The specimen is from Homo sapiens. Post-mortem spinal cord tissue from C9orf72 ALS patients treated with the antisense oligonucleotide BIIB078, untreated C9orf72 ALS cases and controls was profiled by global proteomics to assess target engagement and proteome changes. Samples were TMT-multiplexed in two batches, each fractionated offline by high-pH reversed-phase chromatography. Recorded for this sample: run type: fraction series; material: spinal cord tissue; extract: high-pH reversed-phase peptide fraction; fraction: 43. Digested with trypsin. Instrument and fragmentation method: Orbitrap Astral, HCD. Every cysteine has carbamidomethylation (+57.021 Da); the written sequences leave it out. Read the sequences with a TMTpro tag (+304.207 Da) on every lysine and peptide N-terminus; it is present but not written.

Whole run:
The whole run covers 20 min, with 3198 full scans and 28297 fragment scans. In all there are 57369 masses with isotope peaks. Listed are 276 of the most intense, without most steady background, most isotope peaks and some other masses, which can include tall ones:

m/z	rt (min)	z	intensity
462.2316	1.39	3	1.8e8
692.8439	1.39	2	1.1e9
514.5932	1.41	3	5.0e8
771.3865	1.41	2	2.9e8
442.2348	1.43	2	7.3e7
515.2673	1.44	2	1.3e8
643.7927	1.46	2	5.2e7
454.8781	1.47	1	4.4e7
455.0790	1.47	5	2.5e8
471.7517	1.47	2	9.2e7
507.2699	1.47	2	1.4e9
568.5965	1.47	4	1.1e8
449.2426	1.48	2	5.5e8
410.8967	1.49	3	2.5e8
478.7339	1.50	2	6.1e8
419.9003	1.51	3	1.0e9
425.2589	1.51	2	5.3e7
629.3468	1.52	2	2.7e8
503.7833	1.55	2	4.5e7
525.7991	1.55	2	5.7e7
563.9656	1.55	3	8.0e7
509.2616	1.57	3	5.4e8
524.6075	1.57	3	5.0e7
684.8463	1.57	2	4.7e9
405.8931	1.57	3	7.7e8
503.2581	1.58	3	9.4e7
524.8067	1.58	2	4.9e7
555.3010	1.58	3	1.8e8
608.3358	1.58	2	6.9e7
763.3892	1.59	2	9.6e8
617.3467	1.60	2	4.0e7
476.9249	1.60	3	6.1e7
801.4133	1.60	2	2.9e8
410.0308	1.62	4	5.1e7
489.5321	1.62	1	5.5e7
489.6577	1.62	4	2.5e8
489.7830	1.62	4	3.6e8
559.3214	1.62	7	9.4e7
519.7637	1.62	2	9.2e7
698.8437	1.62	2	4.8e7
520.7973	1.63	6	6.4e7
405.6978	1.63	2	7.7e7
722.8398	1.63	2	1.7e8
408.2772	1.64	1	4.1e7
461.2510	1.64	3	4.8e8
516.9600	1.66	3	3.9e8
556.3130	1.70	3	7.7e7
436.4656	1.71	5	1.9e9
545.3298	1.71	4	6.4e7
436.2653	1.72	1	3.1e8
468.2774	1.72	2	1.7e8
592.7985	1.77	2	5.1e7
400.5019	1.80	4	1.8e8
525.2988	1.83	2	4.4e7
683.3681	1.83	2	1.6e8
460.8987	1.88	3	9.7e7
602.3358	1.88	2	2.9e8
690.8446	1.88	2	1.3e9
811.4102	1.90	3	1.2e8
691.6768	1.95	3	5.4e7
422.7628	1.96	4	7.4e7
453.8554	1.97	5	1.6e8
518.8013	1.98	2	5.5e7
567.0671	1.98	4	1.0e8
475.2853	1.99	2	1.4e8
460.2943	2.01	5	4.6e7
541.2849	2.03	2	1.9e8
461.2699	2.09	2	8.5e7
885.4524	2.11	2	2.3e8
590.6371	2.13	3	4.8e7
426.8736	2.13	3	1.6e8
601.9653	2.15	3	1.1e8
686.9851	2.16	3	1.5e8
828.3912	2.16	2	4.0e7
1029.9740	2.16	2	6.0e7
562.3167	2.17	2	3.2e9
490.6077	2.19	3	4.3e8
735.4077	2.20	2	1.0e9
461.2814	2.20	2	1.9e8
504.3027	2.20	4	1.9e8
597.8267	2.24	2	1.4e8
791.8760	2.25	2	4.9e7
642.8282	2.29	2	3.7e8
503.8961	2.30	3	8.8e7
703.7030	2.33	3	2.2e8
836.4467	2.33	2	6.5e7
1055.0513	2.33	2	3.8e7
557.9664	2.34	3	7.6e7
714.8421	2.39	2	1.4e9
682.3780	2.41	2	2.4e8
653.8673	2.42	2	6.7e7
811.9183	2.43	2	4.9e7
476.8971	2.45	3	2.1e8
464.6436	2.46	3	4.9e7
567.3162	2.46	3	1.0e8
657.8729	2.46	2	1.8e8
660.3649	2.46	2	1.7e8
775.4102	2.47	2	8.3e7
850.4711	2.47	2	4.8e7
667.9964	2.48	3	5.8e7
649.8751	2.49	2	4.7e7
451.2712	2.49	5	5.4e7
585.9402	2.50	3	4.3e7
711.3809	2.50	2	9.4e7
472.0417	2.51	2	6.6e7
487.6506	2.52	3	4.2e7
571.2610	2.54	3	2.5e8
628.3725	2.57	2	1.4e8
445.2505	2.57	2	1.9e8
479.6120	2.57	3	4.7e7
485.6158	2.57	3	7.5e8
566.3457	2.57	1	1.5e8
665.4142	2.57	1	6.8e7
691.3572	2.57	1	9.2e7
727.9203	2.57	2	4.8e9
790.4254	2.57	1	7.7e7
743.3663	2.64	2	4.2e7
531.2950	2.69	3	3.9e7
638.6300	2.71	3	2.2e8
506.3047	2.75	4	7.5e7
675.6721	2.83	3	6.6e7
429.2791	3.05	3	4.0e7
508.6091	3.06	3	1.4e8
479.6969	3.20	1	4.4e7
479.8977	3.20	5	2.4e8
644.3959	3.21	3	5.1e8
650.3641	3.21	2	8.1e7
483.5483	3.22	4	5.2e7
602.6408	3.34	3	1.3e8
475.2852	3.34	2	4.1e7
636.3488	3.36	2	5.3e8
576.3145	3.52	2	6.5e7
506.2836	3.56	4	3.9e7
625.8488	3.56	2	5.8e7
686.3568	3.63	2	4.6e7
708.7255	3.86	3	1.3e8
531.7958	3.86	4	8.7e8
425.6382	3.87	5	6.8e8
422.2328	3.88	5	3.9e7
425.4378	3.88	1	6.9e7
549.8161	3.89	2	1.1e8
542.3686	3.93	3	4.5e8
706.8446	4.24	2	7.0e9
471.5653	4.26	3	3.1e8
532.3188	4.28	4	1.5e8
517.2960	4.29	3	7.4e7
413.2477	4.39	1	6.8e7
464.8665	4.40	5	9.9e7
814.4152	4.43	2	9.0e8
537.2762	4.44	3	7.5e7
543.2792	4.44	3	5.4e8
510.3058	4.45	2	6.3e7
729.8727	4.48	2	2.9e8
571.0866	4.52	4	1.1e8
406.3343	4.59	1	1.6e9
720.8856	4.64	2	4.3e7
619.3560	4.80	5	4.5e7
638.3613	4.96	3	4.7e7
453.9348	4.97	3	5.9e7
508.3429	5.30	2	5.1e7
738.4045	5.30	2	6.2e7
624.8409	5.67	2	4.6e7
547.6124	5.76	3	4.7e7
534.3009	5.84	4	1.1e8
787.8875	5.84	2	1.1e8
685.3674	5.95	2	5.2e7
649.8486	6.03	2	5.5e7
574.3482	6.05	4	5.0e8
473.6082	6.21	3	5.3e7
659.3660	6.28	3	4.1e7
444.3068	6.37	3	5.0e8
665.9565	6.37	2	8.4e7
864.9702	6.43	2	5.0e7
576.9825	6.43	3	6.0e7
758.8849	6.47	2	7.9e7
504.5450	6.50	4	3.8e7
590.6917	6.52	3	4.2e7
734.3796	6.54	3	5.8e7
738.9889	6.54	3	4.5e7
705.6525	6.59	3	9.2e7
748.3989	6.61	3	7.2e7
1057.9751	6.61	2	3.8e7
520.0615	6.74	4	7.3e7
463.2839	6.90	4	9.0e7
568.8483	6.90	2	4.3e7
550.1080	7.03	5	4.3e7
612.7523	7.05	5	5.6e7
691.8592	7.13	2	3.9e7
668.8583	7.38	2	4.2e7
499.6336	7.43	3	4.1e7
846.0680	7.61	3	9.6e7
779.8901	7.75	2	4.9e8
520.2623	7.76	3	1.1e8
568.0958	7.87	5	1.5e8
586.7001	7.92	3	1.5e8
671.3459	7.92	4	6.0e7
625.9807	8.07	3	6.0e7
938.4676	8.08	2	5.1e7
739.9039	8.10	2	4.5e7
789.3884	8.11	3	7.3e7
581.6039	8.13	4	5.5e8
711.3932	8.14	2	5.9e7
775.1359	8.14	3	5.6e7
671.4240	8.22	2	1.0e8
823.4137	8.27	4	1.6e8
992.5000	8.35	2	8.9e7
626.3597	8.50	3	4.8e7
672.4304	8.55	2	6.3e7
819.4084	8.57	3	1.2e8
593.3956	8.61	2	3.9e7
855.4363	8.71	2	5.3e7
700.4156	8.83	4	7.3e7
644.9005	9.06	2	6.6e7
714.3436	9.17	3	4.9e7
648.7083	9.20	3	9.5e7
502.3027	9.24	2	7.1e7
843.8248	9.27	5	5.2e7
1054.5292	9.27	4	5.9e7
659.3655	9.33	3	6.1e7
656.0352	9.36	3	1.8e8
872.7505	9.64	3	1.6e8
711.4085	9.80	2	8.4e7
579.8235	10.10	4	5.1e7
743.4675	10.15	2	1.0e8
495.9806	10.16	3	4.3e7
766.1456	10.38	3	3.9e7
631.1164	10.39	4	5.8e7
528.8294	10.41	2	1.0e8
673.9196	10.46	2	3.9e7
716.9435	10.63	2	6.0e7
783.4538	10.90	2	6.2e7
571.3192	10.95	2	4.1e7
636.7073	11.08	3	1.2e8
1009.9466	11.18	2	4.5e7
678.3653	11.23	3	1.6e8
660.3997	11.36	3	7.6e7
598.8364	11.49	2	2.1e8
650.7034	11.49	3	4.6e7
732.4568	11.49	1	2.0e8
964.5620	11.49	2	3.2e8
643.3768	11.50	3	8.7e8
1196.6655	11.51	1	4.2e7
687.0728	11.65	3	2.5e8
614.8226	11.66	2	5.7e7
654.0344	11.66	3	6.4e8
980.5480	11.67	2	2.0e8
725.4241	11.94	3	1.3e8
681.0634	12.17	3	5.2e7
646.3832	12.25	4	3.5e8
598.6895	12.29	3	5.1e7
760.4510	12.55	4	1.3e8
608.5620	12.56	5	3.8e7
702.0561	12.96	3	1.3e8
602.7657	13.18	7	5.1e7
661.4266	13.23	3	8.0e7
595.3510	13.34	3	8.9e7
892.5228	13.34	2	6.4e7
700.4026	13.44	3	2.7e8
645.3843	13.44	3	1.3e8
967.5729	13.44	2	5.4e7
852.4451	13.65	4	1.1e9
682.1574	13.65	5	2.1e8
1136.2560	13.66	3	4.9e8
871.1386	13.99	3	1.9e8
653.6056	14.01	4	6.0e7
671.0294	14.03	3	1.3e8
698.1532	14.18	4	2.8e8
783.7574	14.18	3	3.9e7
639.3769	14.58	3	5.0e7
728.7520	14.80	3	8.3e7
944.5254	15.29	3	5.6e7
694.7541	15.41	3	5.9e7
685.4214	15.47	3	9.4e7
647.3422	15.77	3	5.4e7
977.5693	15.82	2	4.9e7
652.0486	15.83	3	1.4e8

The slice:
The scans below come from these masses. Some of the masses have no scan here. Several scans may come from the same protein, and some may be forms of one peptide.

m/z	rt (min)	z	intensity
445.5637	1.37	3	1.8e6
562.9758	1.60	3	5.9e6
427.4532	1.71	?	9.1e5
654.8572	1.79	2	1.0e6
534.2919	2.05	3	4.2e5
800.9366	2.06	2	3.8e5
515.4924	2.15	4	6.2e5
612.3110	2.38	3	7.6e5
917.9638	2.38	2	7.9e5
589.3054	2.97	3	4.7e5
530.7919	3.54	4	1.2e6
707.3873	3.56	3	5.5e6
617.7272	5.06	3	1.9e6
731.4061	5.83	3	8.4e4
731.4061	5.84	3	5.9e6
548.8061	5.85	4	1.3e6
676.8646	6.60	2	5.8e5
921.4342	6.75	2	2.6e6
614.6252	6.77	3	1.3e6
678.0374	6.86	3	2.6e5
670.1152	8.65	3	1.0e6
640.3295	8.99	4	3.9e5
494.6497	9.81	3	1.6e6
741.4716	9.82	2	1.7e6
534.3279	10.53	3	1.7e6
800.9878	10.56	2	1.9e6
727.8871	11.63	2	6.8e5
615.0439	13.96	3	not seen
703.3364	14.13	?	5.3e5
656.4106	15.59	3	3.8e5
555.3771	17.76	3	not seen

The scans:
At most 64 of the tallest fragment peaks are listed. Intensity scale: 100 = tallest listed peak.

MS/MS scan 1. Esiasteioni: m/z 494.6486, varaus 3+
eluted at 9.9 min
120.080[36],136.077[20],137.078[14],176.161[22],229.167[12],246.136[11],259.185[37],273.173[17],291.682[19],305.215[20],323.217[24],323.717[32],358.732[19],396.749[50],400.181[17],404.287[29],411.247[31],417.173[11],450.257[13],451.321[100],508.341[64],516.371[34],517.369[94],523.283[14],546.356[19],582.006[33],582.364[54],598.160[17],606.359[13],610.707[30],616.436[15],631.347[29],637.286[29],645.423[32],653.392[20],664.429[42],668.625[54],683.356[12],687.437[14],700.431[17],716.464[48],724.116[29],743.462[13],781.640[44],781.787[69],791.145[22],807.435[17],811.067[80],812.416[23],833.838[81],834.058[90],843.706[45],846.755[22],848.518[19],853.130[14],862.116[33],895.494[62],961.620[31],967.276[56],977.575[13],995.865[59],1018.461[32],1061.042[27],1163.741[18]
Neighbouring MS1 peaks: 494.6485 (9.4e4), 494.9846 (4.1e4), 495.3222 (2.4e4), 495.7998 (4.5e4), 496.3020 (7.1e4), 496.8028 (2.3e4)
Peak identities: y2^2 at 291.68; whole tag at 305.22; b1 at 404.29; y1 at 451.32; b2 at 517.37; y2 at 582.36; b3 at 645.42; y3 at 653.39; b4 at 716.46
Matches:
#1 VIQALAMK (confidence 99%)

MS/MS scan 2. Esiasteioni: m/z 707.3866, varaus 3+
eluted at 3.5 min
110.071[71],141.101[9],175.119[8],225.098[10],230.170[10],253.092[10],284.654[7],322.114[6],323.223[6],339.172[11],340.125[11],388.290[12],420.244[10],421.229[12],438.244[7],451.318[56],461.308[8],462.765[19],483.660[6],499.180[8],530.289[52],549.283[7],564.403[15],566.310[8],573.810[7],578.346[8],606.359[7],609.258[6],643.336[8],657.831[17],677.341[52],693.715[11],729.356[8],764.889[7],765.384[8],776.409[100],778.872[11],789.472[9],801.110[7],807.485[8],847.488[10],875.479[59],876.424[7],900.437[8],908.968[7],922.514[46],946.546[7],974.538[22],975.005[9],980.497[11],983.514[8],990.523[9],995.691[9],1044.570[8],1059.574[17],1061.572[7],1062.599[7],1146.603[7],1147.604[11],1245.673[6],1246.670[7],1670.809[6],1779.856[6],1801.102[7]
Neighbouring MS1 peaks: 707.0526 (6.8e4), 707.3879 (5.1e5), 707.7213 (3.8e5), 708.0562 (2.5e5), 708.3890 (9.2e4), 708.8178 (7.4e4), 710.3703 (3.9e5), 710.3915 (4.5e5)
Peak identities: immonium H at 110.07; int(SH) at 225.10; int(HD) at 253.09; int(SHD-18) at 322.11; int(SHD) at 340.13; b1 at 420.24; y1 at 451.32; y6^2 at 530.29; b2 at 549.28; y2 at 564.40; y7^2 at 573.81; b3 at 677.34; b4 at 776.41; b11^2 at 778.87; y4-18 at 789.47; y4 at 807.49; a5 at 847.49; b5 at 875.48; y5 at 922.51; a6 at 946.55; b6 at 974.54; y6 at 1059.57; b7 at 1061.57; y7 at 1146.60; y8 at 1245.67; y8 13C at 1246.67
Matches:
#1 DEQVVVSHDENLK (confidence 99%)

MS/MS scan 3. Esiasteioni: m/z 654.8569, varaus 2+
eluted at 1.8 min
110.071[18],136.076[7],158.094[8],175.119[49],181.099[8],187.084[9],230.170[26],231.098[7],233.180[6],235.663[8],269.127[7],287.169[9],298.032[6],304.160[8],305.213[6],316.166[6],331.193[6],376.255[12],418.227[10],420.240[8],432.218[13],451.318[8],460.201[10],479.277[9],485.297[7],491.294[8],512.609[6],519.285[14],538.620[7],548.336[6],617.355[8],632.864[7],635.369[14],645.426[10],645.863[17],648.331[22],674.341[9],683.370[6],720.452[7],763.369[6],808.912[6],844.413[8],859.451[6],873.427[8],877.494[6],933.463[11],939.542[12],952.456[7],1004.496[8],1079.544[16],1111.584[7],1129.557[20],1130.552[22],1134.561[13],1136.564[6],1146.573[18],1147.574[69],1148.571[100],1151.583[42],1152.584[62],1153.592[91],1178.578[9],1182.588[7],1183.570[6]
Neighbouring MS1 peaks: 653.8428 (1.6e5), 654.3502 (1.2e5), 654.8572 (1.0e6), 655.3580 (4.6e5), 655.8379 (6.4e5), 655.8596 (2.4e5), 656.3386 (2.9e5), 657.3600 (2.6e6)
Peak identities: y1-17 at 158.09; y1 at 175.12; y2 at 304.16; whole tag at 305.21; b1 at 376.26; y3 at 432.22; b3 at 548.34; b4-18 at 617.36; b4 at 635.37; y5 at 674.34; b6 at 877.49; y8 at 933.46
Matches:
#1 ATASLEQER (confidence 99%)

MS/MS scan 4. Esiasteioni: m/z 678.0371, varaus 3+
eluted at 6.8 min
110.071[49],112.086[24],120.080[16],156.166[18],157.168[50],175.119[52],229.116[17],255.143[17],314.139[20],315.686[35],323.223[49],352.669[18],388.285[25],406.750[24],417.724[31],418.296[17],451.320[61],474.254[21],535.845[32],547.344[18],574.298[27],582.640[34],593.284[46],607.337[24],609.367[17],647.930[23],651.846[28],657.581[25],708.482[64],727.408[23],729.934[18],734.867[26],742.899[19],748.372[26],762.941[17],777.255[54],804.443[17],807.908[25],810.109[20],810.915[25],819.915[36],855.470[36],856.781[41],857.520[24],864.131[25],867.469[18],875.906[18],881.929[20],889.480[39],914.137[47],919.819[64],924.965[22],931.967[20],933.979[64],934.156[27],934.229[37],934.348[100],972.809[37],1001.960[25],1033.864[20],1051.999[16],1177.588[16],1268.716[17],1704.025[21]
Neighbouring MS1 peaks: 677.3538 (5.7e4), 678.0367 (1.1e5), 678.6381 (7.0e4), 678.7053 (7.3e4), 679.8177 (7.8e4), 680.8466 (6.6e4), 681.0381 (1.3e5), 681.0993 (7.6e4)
Peak identities: immonium R-17 at 112.09; y1 at 175.12; y5^2 at 315.69; b1 at 418.30; b2 at 547.34; y12-17^2 at 734.87; b4 at 804.44; y13^2 at 807.91; y7-17 at 855.47
Matches:
#1 LEEQQLDIEGELRR (confidence 90%)

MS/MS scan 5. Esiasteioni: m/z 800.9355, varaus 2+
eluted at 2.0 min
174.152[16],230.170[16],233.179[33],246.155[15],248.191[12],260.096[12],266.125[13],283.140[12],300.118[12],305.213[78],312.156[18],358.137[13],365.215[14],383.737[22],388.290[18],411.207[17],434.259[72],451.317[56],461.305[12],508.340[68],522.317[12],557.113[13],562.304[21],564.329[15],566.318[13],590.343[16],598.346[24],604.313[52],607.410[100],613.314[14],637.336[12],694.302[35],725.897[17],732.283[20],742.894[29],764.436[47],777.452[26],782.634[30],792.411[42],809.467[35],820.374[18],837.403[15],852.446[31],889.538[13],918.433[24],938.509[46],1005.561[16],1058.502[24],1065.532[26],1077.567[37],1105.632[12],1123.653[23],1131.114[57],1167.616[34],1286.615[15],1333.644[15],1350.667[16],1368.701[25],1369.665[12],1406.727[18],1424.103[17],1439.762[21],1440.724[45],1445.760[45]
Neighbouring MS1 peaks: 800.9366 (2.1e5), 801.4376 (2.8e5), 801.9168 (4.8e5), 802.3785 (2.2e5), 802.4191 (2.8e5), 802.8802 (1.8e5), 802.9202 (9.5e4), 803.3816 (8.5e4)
Peak identities: whole tag at 305.21; b1 at 434.26; y1 at 451.32; y2 at 508.34; a3 at 564.33; y3 at 607.41; b5 at 792.41; y5 at 809.47; y6 at 938.51; y9 at 1167.62
Matches:
#1 EASAESDVGK (confidence 99%)

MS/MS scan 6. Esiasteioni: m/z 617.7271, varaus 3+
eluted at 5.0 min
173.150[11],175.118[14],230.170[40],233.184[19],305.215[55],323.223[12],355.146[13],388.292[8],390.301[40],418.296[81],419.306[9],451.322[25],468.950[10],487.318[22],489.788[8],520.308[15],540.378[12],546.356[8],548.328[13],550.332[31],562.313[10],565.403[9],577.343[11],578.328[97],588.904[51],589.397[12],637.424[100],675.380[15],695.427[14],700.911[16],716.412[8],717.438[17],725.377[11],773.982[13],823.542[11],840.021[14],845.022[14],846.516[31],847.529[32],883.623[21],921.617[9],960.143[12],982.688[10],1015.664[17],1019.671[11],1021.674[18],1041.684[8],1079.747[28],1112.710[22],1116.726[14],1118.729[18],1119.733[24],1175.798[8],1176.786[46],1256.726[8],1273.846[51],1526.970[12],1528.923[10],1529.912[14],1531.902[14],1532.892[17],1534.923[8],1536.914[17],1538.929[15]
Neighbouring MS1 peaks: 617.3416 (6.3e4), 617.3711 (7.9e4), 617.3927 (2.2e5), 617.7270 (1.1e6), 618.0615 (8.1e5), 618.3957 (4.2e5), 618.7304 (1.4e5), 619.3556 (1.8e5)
Peak identities: whole tag at 305.22; a1 at 390.30; b1 at 418.30; y1 at 451.32; y4^2 at 540.38; a2 at 550.33; b2 at 578.33; y5^2 at 588.90; y6^2 at 637.42; b3 at 675.38; y7^2 at 717.44; y2 at 883.62; y3 at 982.69; y4 at 1079.75; y5 at 1176.79; y6 at 1273.85
Matches:
#1 LCPPPVKK (confidence 99%)

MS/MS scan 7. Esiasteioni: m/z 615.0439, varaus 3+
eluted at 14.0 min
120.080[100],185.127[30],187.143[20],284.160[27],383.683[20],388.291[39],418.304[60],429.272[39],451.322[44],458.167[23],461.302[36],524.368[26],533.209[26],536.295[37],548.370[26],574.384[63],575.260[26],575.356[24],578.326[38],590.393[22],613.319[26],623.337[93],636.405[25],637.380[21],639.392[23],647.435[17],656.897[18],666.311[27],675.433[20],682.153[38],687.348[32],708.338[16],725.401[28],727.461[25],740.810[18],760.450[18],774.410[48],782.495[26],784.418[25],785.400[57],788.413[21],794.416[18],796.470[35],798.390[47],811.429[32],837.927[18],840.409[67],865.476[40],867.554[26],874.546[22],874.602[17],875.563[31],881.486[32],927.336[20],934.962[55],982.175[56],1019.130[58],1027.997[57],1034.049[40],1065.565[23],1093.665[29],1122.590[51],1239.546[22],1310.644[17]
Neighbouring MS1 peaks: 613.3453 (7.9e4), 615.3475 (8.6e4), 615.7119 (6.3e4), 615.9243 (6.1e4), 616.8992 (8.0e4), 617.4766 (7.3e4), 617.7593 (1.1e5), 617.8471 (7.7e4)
Peak identities: immonium F at 120.08; y1 at 451.32; b2 at 461.30; b3 at 574.38; y3 at 637.38; a4 at 647.44; b4 at 675.43; b6 at 875.56; b8 at 1093.67
Matches:
#1 GVLTLSFALADK (confidence 99%)

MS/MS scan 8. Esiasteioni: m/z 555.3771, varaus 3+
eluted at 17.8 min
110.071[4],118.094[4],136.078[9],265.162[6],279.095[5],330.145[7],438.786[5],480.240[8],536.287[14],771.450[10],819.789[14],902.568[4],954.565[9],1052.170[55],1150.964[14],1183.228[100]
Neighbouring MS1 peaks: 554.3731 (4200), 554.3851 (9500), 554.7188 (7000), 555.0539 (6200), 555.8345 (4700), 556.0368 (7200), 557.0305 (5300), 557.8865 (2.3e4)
Peak identities: none
Matches: not identified

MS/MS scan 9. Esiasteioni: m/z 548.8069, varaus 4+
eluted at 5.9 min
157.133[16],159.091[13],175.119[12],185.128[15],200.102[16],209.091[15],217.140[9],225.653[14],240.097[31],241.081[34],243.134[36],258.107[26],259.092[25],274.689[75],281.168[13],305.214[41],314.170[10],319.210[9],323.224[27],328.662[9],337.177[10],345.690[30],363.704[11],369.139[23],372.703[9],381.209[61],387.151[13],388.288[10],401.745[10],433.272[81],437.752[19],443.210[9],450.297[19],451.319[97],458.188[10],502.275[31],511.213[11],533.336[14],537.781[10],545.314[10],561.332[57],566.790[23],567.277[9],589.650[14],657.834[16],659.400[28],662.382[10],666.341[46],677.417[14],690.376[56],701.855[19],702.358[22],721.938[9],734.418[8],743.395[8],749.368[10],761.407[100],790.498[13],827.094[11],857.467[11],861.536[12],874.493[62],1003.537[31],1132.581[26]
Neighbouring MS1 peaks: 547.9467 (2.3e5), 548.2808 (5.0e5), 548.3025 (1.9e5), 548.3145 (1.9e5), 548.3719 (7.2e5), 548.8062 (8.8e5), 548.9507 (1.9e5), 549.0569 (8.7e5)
Peak identities: int(AL-28) at 157.13; int(AL) at 185.13; int(QA) at 200.10; int(QE-18) at 240.10; int(EE-18) at 241.08; int(LE) at 243.13; int(QE) at 258.11; int(EE) at 259.09; y2^2 at 274.69; whole tag at 305.21; int(EAL) at 314.17; int(EEQ-18) at 369.14; int(EEQ) at 387.15; b1 at 433.27; int(EALE) at 443.21; y1 at 451.32; int(EEQA) at 458.19; a2 at 533.34; b2 at 561.33; y3-18 at 659.40; a3 at 662.38; y3 at 677.42; b3 at 690.38; b4-18 at 743.40; b4 at 761.41; y4 at 790.50; b5-17 at 857.47; y5 at 861.54; b5 at 874.49; b6 at 1003.54; b7 at 1132.58
Matches:
#1 QQEALEEQAALEPK (confidence 99%)

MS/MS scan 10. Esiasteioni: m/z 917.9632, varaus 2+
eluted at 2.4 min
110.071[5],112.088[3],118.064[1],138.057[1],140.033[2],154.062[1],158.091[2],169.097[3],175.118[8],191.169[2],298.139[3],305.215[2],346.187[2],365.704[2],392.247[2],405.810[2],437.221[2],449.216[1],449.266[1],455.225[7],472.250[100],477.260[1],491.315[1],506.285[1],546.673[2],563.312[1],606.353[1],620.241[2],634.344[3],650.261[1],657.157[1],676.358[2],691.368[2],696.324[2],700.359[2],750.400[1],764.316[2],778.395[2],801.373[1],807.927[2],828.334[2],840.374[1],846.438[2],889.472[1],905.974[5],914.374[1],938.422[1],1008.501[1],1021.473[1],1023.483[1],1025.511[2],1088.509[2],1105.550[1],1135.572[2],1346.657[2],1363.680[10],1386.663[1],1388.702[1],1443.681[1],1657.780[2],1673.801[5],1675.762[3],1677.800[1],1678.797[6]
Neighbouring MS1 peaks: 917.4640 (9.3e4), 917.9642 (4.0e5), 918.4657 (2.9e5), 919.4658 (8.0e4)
Peak identities: immonium R-17 at 112.09; y1-17 at 158.09; int(PA) at 169.10; y1 at 175.12; int(PAE) at 298.14; whole tag at 305.22; b1 at 392.25; b2 at 449.27; y4-17 at 455.23; y4 at 472.25; b3 at 506.29; b4 at 563.31; a5 at 606.35; b5 at 634.34; b6 at 691.37; y6 at 700.36; a7 at 750.40; b7 at 778.40; b11 at 1135.57; b13-17 at 1346.66; b13 at 1363.68; y15 at 1386.66; y16 at 1443.68
Matches:
#1 SGGGAGSNGSVLDPAER (confidence 99%)

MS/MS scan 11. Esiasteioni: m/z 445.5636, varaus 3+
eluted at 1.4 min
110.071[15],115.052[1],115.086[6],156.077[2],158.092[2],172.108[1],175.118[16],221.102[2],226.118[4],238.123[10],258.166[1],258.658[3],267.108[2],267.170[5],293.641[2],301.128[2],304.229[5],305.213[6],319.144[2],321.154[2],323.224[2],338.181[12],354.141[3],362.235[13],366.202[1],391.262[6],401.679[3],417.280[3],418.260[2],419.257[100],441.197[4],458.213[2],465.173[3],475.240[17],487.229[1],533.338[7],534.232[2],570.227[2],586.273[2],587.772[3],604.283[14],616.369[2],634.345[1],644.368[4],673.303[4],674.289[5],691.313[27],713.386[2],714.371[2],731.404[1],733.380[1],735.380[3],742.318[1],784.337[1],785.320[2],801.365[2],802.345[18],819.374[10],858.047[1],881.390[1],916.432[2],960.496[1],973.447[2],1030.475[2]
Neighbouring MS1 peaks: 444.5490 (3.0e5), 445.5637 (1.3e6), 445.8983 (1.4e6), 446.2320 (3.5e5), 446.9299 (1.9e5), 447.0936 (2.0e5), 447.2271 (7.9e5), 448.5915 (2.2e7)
Peak identities: immonium H at 110.07; y1-17 at 158.09; y1 at 175.12; int(PQ) at 226.12; y3^2 at 238.12; int(EH) at 267.11; y4-18^2 at 293.64; int(HY) at 301.13; whole tag at 305.21; y2-17 at 321.15; y2 at 338.18; int(SEH) at 354.14; b1 at 362.24; a2 at 391.26; y6-17^2 at 401.68; b2 at 419.26; y3-17 at 458.21; y3 at 475.24; y8^2 at 487.23; y4-18 at 586.27; y4 at 604.28; a4 at 616.37; b4 at 644.37; y5-18 at 673.30; y5-17 at 674.29; y5 at 691.31; b5-18 at 713.39; b5-17 at 714.37; b5 at 731.40; int(PQSEHY) at 742.32; y6-18 at 801.37; y6-17 at 802.35; y6 at 819.37; y7 at 916.43; y8 at 973.45
Matches:
#1 GGPQSEHYR (confidence 99%)

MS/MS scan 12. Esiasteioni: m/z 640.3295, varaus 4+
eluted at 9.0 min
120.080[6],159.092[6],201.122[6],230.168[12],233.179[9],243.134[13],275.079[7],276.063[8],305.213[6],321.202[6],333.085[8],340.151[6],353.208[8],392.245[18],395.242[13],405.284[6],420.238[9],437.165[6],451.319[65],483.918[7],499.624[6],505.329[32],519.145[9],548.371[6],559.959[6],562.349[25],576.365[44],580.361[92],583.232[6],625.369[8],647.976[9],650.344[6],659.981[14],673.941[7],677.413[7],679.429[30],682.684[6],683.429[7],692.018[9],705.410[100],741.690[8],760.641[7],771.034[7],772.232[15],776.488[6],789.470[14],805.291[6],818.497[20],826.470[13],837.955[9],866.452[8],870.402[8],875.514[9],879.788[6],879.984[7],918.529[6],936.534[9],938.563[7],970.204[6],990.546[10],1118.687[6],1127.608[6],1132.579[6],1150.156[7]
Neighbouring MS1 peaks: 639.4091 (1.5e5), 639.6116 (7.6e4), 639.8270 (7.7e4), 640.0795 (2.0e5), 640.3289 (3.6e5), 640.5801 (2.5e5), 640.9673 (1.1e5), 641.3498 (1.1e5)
Peak identities: int(EL) at 243.13; int(CN) at 275.08; int(DC) at 276.06; whole tag at 305.21; int(GDC) at 333.09; b1 at 392.25; y4-18^2 at 395.24; y1 at 451.32; b2 at 505.33; int(DCNE) at 519.15; a3 at 548.37; y2-18 at 562.35; b3 at 576.37; y2 at 580.36; a4 at 677.41; y3 at 679.43; b4 at 705.41; y4-18 at 789.47; b5 at 818.50; y12^2 at 870.40; b6 at 875.51; y5-18 at 918.53; y5 at 936.53; b7 at 990.55
Matches:
#1 SLAELGDCNEDLEQVEK with an M+1 precursor (confidence 99%)

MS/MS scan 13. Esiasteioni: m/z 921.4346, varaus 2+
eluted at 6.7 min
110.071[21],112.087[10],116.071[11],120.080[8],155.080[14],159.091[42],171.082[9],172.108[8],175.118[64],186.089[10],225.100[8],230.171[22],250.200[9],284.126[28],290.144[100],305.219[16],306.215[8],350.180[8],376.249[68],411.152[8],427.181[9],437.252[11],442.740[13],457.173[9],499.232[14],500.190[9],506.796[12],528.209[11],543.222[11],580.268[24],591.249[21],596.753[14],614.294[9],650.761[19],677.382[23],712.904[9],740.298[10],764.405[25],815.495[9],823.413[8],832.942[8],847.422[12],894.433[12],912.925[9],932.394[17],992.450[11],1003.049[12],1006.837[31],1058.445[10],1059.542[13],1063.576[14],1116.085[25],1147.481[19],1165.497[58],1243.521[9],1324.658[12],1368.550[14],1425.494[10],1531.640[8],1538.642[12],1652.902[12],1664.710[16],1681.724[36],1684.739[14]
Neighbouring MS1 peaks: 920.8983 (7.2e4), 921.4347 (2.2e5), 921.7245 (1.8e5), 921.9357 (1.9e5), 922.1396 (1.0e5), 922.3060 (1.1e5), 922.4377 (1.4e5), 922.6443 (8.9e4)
Peak identities: immonium R-17 at 112.09; immonium F at 120.08; immonium W at 159.09; y1 at 175.12; y2 at 290.14; b1 at 376.25; y4 at 591.25; b4 at 677.38; b5 at 764.41; prec-17^2 at 912.93; y10-18 at 1147.48; y10 at 1165.50
Matches:
#1 AVSDSFGPGEWDDR (confidence 90%)

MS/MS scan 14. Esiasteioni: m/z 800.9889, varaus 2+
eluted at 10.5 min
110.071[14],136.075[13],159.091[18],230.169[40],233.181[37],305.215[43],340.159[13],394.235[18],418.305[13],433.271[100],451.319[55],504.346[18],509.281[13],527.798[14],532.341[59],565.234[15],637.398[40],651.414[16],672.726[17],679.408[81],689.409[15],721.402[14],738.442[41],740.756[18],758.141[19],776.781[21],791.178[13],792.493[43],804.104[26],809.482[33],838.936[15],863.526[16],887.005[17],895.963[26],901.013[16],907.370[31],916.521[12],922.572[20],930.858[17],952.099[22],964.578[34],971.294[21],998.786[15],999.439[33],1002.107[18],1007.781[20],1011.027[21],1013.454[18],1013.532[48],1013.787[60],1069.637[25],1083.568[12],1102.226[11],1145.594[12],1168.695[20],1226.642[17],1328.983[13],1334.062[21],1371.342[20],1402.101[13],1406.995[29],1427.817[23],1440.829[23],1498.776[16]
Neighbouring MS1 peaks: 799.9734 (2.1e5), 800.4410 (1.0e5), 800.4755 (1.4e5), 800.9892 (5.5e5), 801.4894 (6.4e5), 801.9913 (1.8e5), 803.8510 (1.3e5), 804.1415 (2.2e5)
Peak identities: immonium W at 159.09; whole tag at 305.22; b1 at 433.27; y1 at 451.32; a2 at 504.35; b2 at 532.34; y2 at 637.40; a3 at 651.41; b3 at 679.41; y3 at 738.44; b4 at 792.49; y4 at 809.48; b5 at 863.53; y5 at 922.57; b6 at 964.58; y6 at 1069.64; y7 at 1168.70
Matches:
#1 QVFLATWK (confidence 99%)

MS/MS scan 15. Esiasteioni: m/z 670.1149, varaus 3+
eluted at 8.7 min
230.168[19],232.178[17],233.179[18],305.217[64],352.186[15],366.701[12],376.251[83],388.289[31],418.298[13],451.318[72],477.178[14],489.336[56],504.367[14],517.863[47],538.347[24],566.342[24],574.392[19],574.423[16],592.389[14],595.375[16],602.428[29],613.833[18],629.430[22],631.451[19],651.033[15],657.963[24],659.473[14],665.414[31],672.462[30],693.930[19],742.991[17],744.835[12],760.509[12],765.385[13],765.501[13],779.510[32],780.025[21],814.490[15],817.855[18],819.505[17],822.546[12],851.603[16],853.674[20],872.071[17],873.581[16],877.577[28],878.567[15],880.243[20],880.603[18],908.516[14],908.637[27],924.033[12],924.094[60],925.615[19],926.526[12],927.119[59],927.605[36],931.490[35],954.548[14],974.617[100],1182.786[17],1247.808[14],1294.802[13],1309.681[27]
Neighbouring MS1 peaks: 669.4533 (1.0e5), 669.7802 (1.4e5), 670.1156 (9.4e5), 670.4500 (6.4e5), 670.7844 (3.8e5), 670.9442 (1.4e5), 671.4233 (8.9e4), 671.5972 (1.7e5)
Peak identities: b1 at 376.25; y1 at 451.32; b2 at 489.34; b4^2 at 517.86; y2 at 566.34; a3 at 574.42; b3 at 602.43; int(KPV) at 629.43; int(IIK) at 659.47; y3 at 665.41; b7^2 at 672.46; y8^2 at 760.51; b9^2 at 779.51; y5 at 877.58; y6 at 974.62
Matches:
#1 AIIKPVIVDK (confidence 99%)

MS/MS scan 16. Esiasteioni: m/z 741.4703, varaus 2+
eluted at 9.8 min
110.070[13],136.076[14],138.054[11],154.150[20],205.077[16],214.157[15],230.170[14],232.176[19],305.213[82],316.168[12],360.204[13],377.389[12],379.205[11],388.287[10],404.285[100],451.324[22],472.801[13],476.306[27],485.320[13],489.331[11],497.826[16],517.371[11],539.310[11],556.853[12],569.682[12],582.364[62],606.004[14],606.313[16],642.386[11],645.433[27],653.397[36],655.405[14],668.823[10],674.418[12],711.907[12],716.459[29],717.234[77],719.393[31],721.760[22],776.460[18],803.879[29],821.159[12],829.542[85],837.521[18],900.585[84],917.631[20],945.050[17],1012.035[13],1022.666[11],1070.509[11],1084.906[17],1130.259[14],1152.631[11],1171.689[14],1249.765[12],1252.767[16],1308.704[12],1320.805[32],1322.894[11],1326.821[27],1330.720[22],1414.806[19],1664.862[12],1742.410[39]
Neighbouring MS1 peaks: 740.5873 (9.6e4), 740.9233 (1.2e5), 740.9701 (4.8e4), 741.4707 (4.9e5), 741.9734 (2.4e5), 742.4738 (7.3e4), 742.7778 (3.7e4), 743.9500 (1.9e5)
The same neutral mass as scan 1, in a different charge state and at about the same time. Recurring here: scan 1's b1, b2, b3, b4, y1, y2 and y3.
Peak identities: whole tag at 305.21; int(LAM) at 316.17; b1 at 404.29; y1 at 451.32; b2 at 517.37; y2 at 582.36; b3 at 645.43; y3 at 653.40; b4 at 716.46; b5 at 829.54; y5 at 837.52; b6 at 900.59
Matches:
#1 VIQALAMK (confidence 99%)

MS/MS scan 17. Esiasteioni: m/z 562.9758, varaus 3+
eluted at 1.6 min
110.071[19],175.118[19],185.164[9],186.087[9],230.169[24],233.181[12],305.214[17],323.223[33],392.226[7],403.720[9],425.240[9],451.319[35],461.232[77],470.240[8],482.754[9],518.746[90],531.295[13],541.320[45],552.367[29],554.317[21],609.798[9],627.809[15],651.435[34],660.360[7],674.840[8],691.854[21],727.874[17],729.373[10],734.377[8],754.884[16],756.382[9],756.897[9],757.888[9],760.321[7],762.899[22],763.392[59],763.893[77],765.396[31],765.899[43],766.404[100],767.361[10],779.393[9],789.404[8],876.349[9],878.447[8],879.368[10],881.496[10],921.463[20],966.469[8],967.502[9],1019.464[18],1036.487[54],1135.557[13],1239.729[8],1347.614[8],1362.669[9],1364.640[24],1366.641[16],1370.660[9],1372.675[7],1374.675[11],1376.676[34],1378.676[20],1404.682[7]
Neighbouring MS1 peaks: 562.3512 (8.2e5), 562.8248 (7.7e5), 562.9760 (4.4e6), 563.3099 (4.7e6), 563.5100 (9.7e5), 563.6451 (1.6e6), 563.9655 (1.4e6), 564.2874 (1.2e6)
Peak identities: whole tag at 305.21; b4^2 at 403.72; y1 at 451.32; b5^2 at 461.23; b6^2 at 518.75; y2 at 552.37; b8-18^2 at 609.80; y3 at 651.44; b3-17 at 660.36; b4-17 at 789.40; y5 at 881.50; b5 at 921.46; b6-17 at 1019.46; b6 at 1036.49; b7 at 1135.56
Matches:
#1 SREEDDVTK (confidence 99%)

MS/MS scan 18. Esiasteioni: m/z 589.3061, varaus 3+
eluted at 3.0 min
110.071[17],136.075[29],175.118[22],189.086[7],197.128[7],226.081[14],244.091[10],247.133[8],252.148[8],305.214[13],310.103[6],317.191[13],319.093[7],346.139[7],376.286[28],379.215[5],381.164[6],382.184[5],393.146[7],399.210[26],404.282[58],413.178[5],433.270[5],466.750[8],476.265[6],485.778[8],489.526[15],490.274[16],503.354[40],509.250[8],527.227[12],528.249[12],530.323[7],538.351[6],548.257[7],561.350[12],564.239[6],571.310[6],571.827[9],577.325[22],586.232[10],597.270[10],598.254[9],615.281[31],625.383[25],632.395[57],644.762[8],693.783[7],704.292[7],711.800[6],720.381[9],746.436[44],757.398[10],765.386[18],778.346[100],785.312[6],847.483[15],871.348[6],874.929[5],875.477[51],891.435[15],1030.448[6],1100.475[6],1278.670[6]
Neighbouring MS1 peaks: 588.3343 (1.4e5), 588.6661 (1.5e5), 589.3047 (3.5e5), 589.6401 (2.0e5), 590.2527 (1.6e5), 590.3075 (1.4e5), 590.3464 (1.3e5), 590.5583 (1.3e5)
Peak identities: immonium H at 110.07; immonium Y at 136.08; y1 at 175.12; int(EN-18) at 226.08; int(EN) at 244.09; whole tag at 305.21; a1 at 376.29; y6-17^2 at 381.16; y3-17 at 382.18; y3 at 399.21; b1 at 404.28; b2 at 503.35; y4 at 528.25; y5-18 at 597.27; y5-17 at 598.25; y5 at 615.28; b3 at 632.40; b4 at 746.44; y6 at 778.35; a5 at 847.48; b5 at 875.48; y7 at 891.44
Matches:
#1 VVENEIYSESHR (confidence 99%)

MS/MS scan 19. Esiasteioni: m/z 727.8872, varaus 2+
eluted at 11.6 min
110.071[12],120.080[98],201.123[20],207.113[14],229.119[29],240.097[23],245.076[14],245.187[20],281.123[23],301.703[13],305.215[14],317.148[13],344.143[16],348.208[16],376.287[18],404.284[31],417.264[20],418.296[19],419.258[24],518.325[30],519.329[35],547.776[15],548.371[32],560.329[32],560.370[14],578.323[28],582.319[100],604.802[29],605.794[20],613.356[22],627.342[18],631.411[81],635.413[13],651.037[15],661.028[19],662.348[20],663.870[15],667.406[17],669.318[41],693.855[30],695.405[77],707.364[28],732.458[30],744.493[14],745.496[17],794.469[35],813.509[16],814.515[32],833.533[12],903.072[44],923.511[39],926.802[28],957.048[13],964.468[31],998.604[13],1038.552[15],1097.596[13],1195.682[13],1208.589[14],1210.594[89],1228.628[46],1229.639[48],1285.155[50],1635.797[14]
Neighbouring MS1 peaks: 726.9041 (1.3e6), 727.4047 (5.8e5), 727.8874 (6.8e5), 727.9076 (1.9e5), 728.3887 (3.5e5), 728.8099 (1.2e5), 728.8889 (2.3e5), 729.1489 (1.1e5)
Peak identities: y2 at 245.19; whole tag at 305.22; int(VED) at 344.14; b1 at 419.26; b2 at 582.32; a3 at 667.41; b3 at 695.41; b4 at 794.47; b5 at 923.51; b6 at 1038.55; b8 at 1210.59
Matches:
#1 NYIVEDGDII (confidence 99%)

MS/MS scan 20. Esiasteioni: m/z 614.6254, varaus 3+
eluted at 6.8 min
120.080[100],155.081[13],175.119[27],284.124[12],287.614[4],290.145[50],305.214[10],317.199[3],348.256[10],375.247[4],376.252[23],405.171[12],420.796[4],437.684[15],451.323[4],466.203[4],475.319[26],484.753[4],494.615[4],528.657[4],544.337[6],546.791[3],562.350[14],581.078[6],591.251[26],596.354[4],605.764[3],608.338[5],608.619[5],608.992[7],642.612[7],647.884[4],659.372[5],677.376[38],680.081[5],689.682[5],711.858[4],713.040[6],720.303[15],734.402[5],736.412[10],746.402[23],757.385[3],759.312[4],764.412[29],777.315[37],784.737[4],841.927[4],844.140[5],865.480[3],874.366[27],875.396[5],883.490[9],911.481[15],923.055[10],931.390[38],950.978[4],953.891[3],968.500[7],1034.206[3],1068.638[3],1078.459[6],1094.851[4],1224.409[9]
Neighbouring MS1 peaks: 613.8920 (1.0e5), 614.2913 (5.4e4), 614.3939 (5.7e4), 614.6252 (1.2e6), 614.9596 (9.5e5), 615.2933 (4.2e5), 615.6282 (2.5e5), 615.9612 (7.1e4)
The same neutral mass as scan 13, at another charge and at about the same time. Recurring here: that scan's b1, b4, b5, y1, y2 and y4.
Peak identities: immonium F at 120.08; int(GP) at 155.08; y1 at 175.12; int(PGE) at 284.12; y4-17^2 at 287.61; y2 at 290.15; whole tag at 305.21; a1 at 348.26; b1 at 376.25; y3 at 405.17; y7^2 at 437.68; y8^2 at 466.20; b2 at 475.32; b3-18 at 544.34; b3 at 562.35; y4 at 591.25; prec-18^3 at 608.62; b4-18 at 659.37; b4 at 677.38; y5 at 720.30; a5 at 736.41; b5-18 at 746.40; y6-18 at 759.31; b5 at 764.41; y6 at 777.32; y7 at 874.37; b6 at 911.48; y8 at 931.39; b7 at 968.50; y9 at 1078.46
Matches:
#1 AVSDSFGPGEWDDR (confidence 99%)

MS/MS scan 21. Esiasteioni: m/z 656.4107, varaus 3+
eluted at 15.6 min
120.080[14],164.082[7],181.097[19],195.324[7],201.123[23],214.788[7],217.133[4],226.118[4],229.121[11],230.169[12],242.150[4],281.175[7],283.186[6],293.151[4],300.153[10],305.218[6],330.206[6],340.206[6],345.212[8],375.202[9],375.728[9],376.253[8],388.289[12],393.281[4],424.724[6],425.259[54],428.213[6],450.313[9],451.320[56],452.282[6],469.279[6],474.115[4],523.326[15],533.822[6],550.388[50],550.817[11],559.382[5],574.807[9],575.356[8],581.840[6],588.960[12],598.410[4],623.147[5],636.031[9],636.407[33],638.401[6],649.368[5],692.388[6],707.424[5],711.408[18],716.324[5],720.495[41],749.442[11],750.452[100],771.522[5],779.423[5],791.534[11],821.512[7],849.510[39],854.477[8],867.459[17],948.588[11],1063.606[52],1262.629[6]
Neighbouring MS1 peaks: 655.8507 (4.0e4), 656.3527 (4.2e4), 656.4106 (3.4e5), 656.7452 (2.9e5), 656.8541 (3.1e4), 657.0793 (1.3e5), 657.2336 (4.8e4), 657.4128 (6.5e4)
Peak identities: immonium F at 120.08; int(DI-28) at 201.12; int(DI) at 229.12; int(IAG) at 242.15; whole tag at 305.22; int(FLN) at 375.20; b1 at 376.25; int(NVVD) at 428.21; y1 at 451.32; b2 at 523.33; y2 at 550.39; b3 at 636.41; y4 at 720.50; b4 at 750.45; y5 at 791.53; b5 at 849.51; b6 at 948.59; b7 at 1063.61
Matches:
#1 AFLNVVDIAGLVK (confidence 99%)

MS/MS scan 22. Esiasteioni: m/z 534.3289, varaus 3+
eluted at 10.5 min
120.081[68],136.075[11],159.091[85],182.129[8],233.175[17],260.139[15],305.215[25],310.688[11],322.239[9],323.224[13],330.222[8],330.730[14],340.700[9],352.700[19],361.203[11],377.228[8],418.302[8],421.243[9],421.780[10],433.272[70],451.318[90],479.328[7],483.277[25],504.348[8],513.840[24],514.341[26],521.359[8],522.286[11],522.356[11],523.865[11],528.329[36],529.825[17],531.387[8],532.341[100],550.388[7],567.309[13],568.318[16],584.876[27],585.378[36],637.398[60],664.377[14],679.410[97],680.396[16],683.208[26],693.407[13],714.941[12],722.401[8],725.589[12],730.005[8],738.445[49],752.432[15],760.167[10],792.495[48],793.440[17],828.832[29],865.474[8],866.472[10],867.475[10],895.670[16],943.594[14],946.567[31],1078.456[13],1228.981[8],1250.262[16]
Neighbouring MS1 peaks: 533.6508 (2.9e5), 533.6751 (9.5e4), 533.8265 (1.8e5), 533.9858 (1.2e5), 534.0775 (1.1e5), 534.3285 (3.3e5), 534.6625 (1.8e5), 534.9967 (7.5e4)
The same neutral mass as scan 14, at another charge and at about the same time. Recurring here: scan 14's b1, b2, b3, b4, y1, y2 and y3.
Peak identities: immonium F at 120.08; immonium W at 159.09; whole tag at 305.22; y2-17^2 at 310.69; b1 at 433.27; y1 at 451.32; a2 at 504.35; prec-18^3 at 528.33; b2 at 532.34; y2 at 637.40; b3 at 679.41; y3 at 738.45; b4 at 792.50; b6-18 at 946.57
Matches:
#1 QVFLATWK (confidence 99%)

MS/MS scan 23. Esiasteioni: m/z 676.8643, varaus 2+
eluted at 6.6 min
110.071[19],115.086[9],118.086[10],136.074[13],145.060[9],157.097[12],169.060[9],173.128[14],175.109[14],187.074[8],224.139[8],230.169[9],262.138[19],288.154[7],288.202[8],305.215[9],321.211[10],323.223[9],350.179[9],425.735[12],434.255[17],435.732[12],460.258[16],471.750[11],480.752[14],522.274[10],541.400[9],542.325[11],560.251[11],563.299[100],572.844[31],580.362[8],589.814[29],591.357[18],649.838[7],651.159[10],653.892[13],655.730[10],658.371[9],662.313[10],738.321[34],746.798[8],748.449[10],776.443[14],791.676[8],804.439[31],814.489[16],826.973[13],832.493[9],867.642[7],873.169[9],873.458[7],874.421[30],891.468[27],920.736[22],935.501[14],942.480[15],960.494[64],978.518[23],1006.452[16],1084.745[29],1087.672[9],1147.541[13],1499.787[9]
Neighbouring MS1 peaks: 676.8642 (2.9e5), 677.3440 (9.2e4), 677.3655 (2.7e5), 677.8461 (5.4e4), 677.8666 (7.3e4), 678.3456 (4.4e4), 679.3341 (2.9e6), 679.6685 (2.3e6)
Peak identities: y1 at 118.09; y2-18 at 157.10; y2 at 175.11; y3 at 262.14; int(SSI) at 288.15; whole tag at 305.22; b1 at 434.26; b2 at 563.30; b3-18 at 658.37; a4 at 776.44; b4 at 804.44; b5-18 at 873.46; b5 at 891.47; b6-18 at 960.49; b6 at 978.52
Matches:
#1 EEIQSSISGV (confidence 99%)

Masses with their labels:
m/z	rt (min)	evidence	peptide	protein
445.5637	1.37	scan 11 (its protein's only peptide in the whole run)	GGPQSEHYR	CPTP (rests on one peptide)
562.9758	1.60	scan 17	SREEDDVTK	WFS1
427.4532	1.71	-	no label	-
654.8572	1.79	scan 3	ATASLEQER	WFS1
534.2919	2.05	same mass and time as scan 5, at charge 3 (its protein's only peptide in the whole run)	EASAESDVGK	ITPRID2 (rests on one peptide)
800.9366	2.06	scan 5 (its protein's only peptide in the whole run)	EASAESDVGK	ITPRID2 (rests on one peptide)
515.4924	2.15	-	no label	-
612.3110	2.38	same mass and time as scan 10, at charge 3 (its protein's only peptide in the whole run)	SGGGAGSNGSVLDPAER	PLEC (or a close relative) (rests on one peptide)
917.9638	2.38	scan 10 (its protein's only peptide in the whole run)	SGGGAGSNGSVLDPAER	PLEC (or a close relative) (rests on one peptide)
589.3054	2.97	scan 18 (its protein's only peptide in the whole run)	VVENEIYSESHR	RCC1L (rests on one peptide)
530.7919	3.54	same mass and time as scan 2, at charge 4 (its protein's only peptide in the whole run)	DEQVVVSHDENLK	GDPD1 (rests on one peptide)
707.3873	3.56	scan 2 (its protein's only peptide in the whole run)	DEQVVVSHDENLK	GDPD1 (rests on one peptide)
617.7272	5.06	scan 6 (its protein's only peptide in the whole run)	LCPPPVKK	RAC1 (or a close relative) (rests on one peptide)
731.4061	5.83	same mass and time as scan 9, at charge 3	QQEALEEQAALEPK	CDK5RAP3
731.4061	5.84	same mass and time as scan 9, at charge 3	QQEALEEQAALEPK	CDK5RAP3
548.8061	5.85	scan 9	QQEALEEQAALEPK	CDK5RAP3
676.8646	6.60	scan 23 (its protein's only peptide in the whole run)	EEIQSSISGV	IQGAP1 (rests on one peptide)
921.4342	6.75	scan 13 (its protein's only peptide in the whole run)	AVSDSFGPGEWDDR	TMBIM1 (rests on one peptide)
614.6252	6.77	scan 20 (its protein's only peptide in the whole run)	AVSDSFGPGEWDDR	TMBIM1 (rests on one peptide)
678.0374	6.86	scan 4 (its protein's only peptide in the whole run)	LEEQQLDIEGELRR	MICALL2 (rests on one peptide)
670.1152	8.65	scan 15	AIIKPVIVDK	LUZP1
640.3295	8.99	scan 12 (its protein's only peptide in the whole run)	SLAELGDCNEDLEQVEK with an M+1 precursor	SPON1 (rests on one peptide)
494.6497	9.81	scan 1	VIQALAMK	LRPPRC
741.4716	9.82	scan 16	VIQALAMK	LRPPRC
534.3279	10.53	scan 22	QVFLATWK	AP2B1
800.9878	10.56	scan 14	QVFLATWK	AP2B1
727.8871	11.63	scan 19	NYIVEDGDII	OLA1
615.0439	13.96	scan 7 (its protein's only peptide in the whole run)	GVLTLSFALADK	PGM2 (rests on one peptide)
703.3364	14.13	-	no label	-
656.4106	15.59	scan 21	AFLNVVDIAGLVK	OLA1
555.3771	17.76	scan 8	no label	-

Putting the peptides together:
- Scans 3 and 17: 2 peptides of Wolframin (WFS1, O76024). These scans cover residues 29-37 and 792-800 of its 890 residues.
- Scans 19 and 21: 2 peptides of Obg-like ATPase 1 (OLA1, Q9NTK5). These scans cover residues 86-98 and 374-383 of its 396 residues.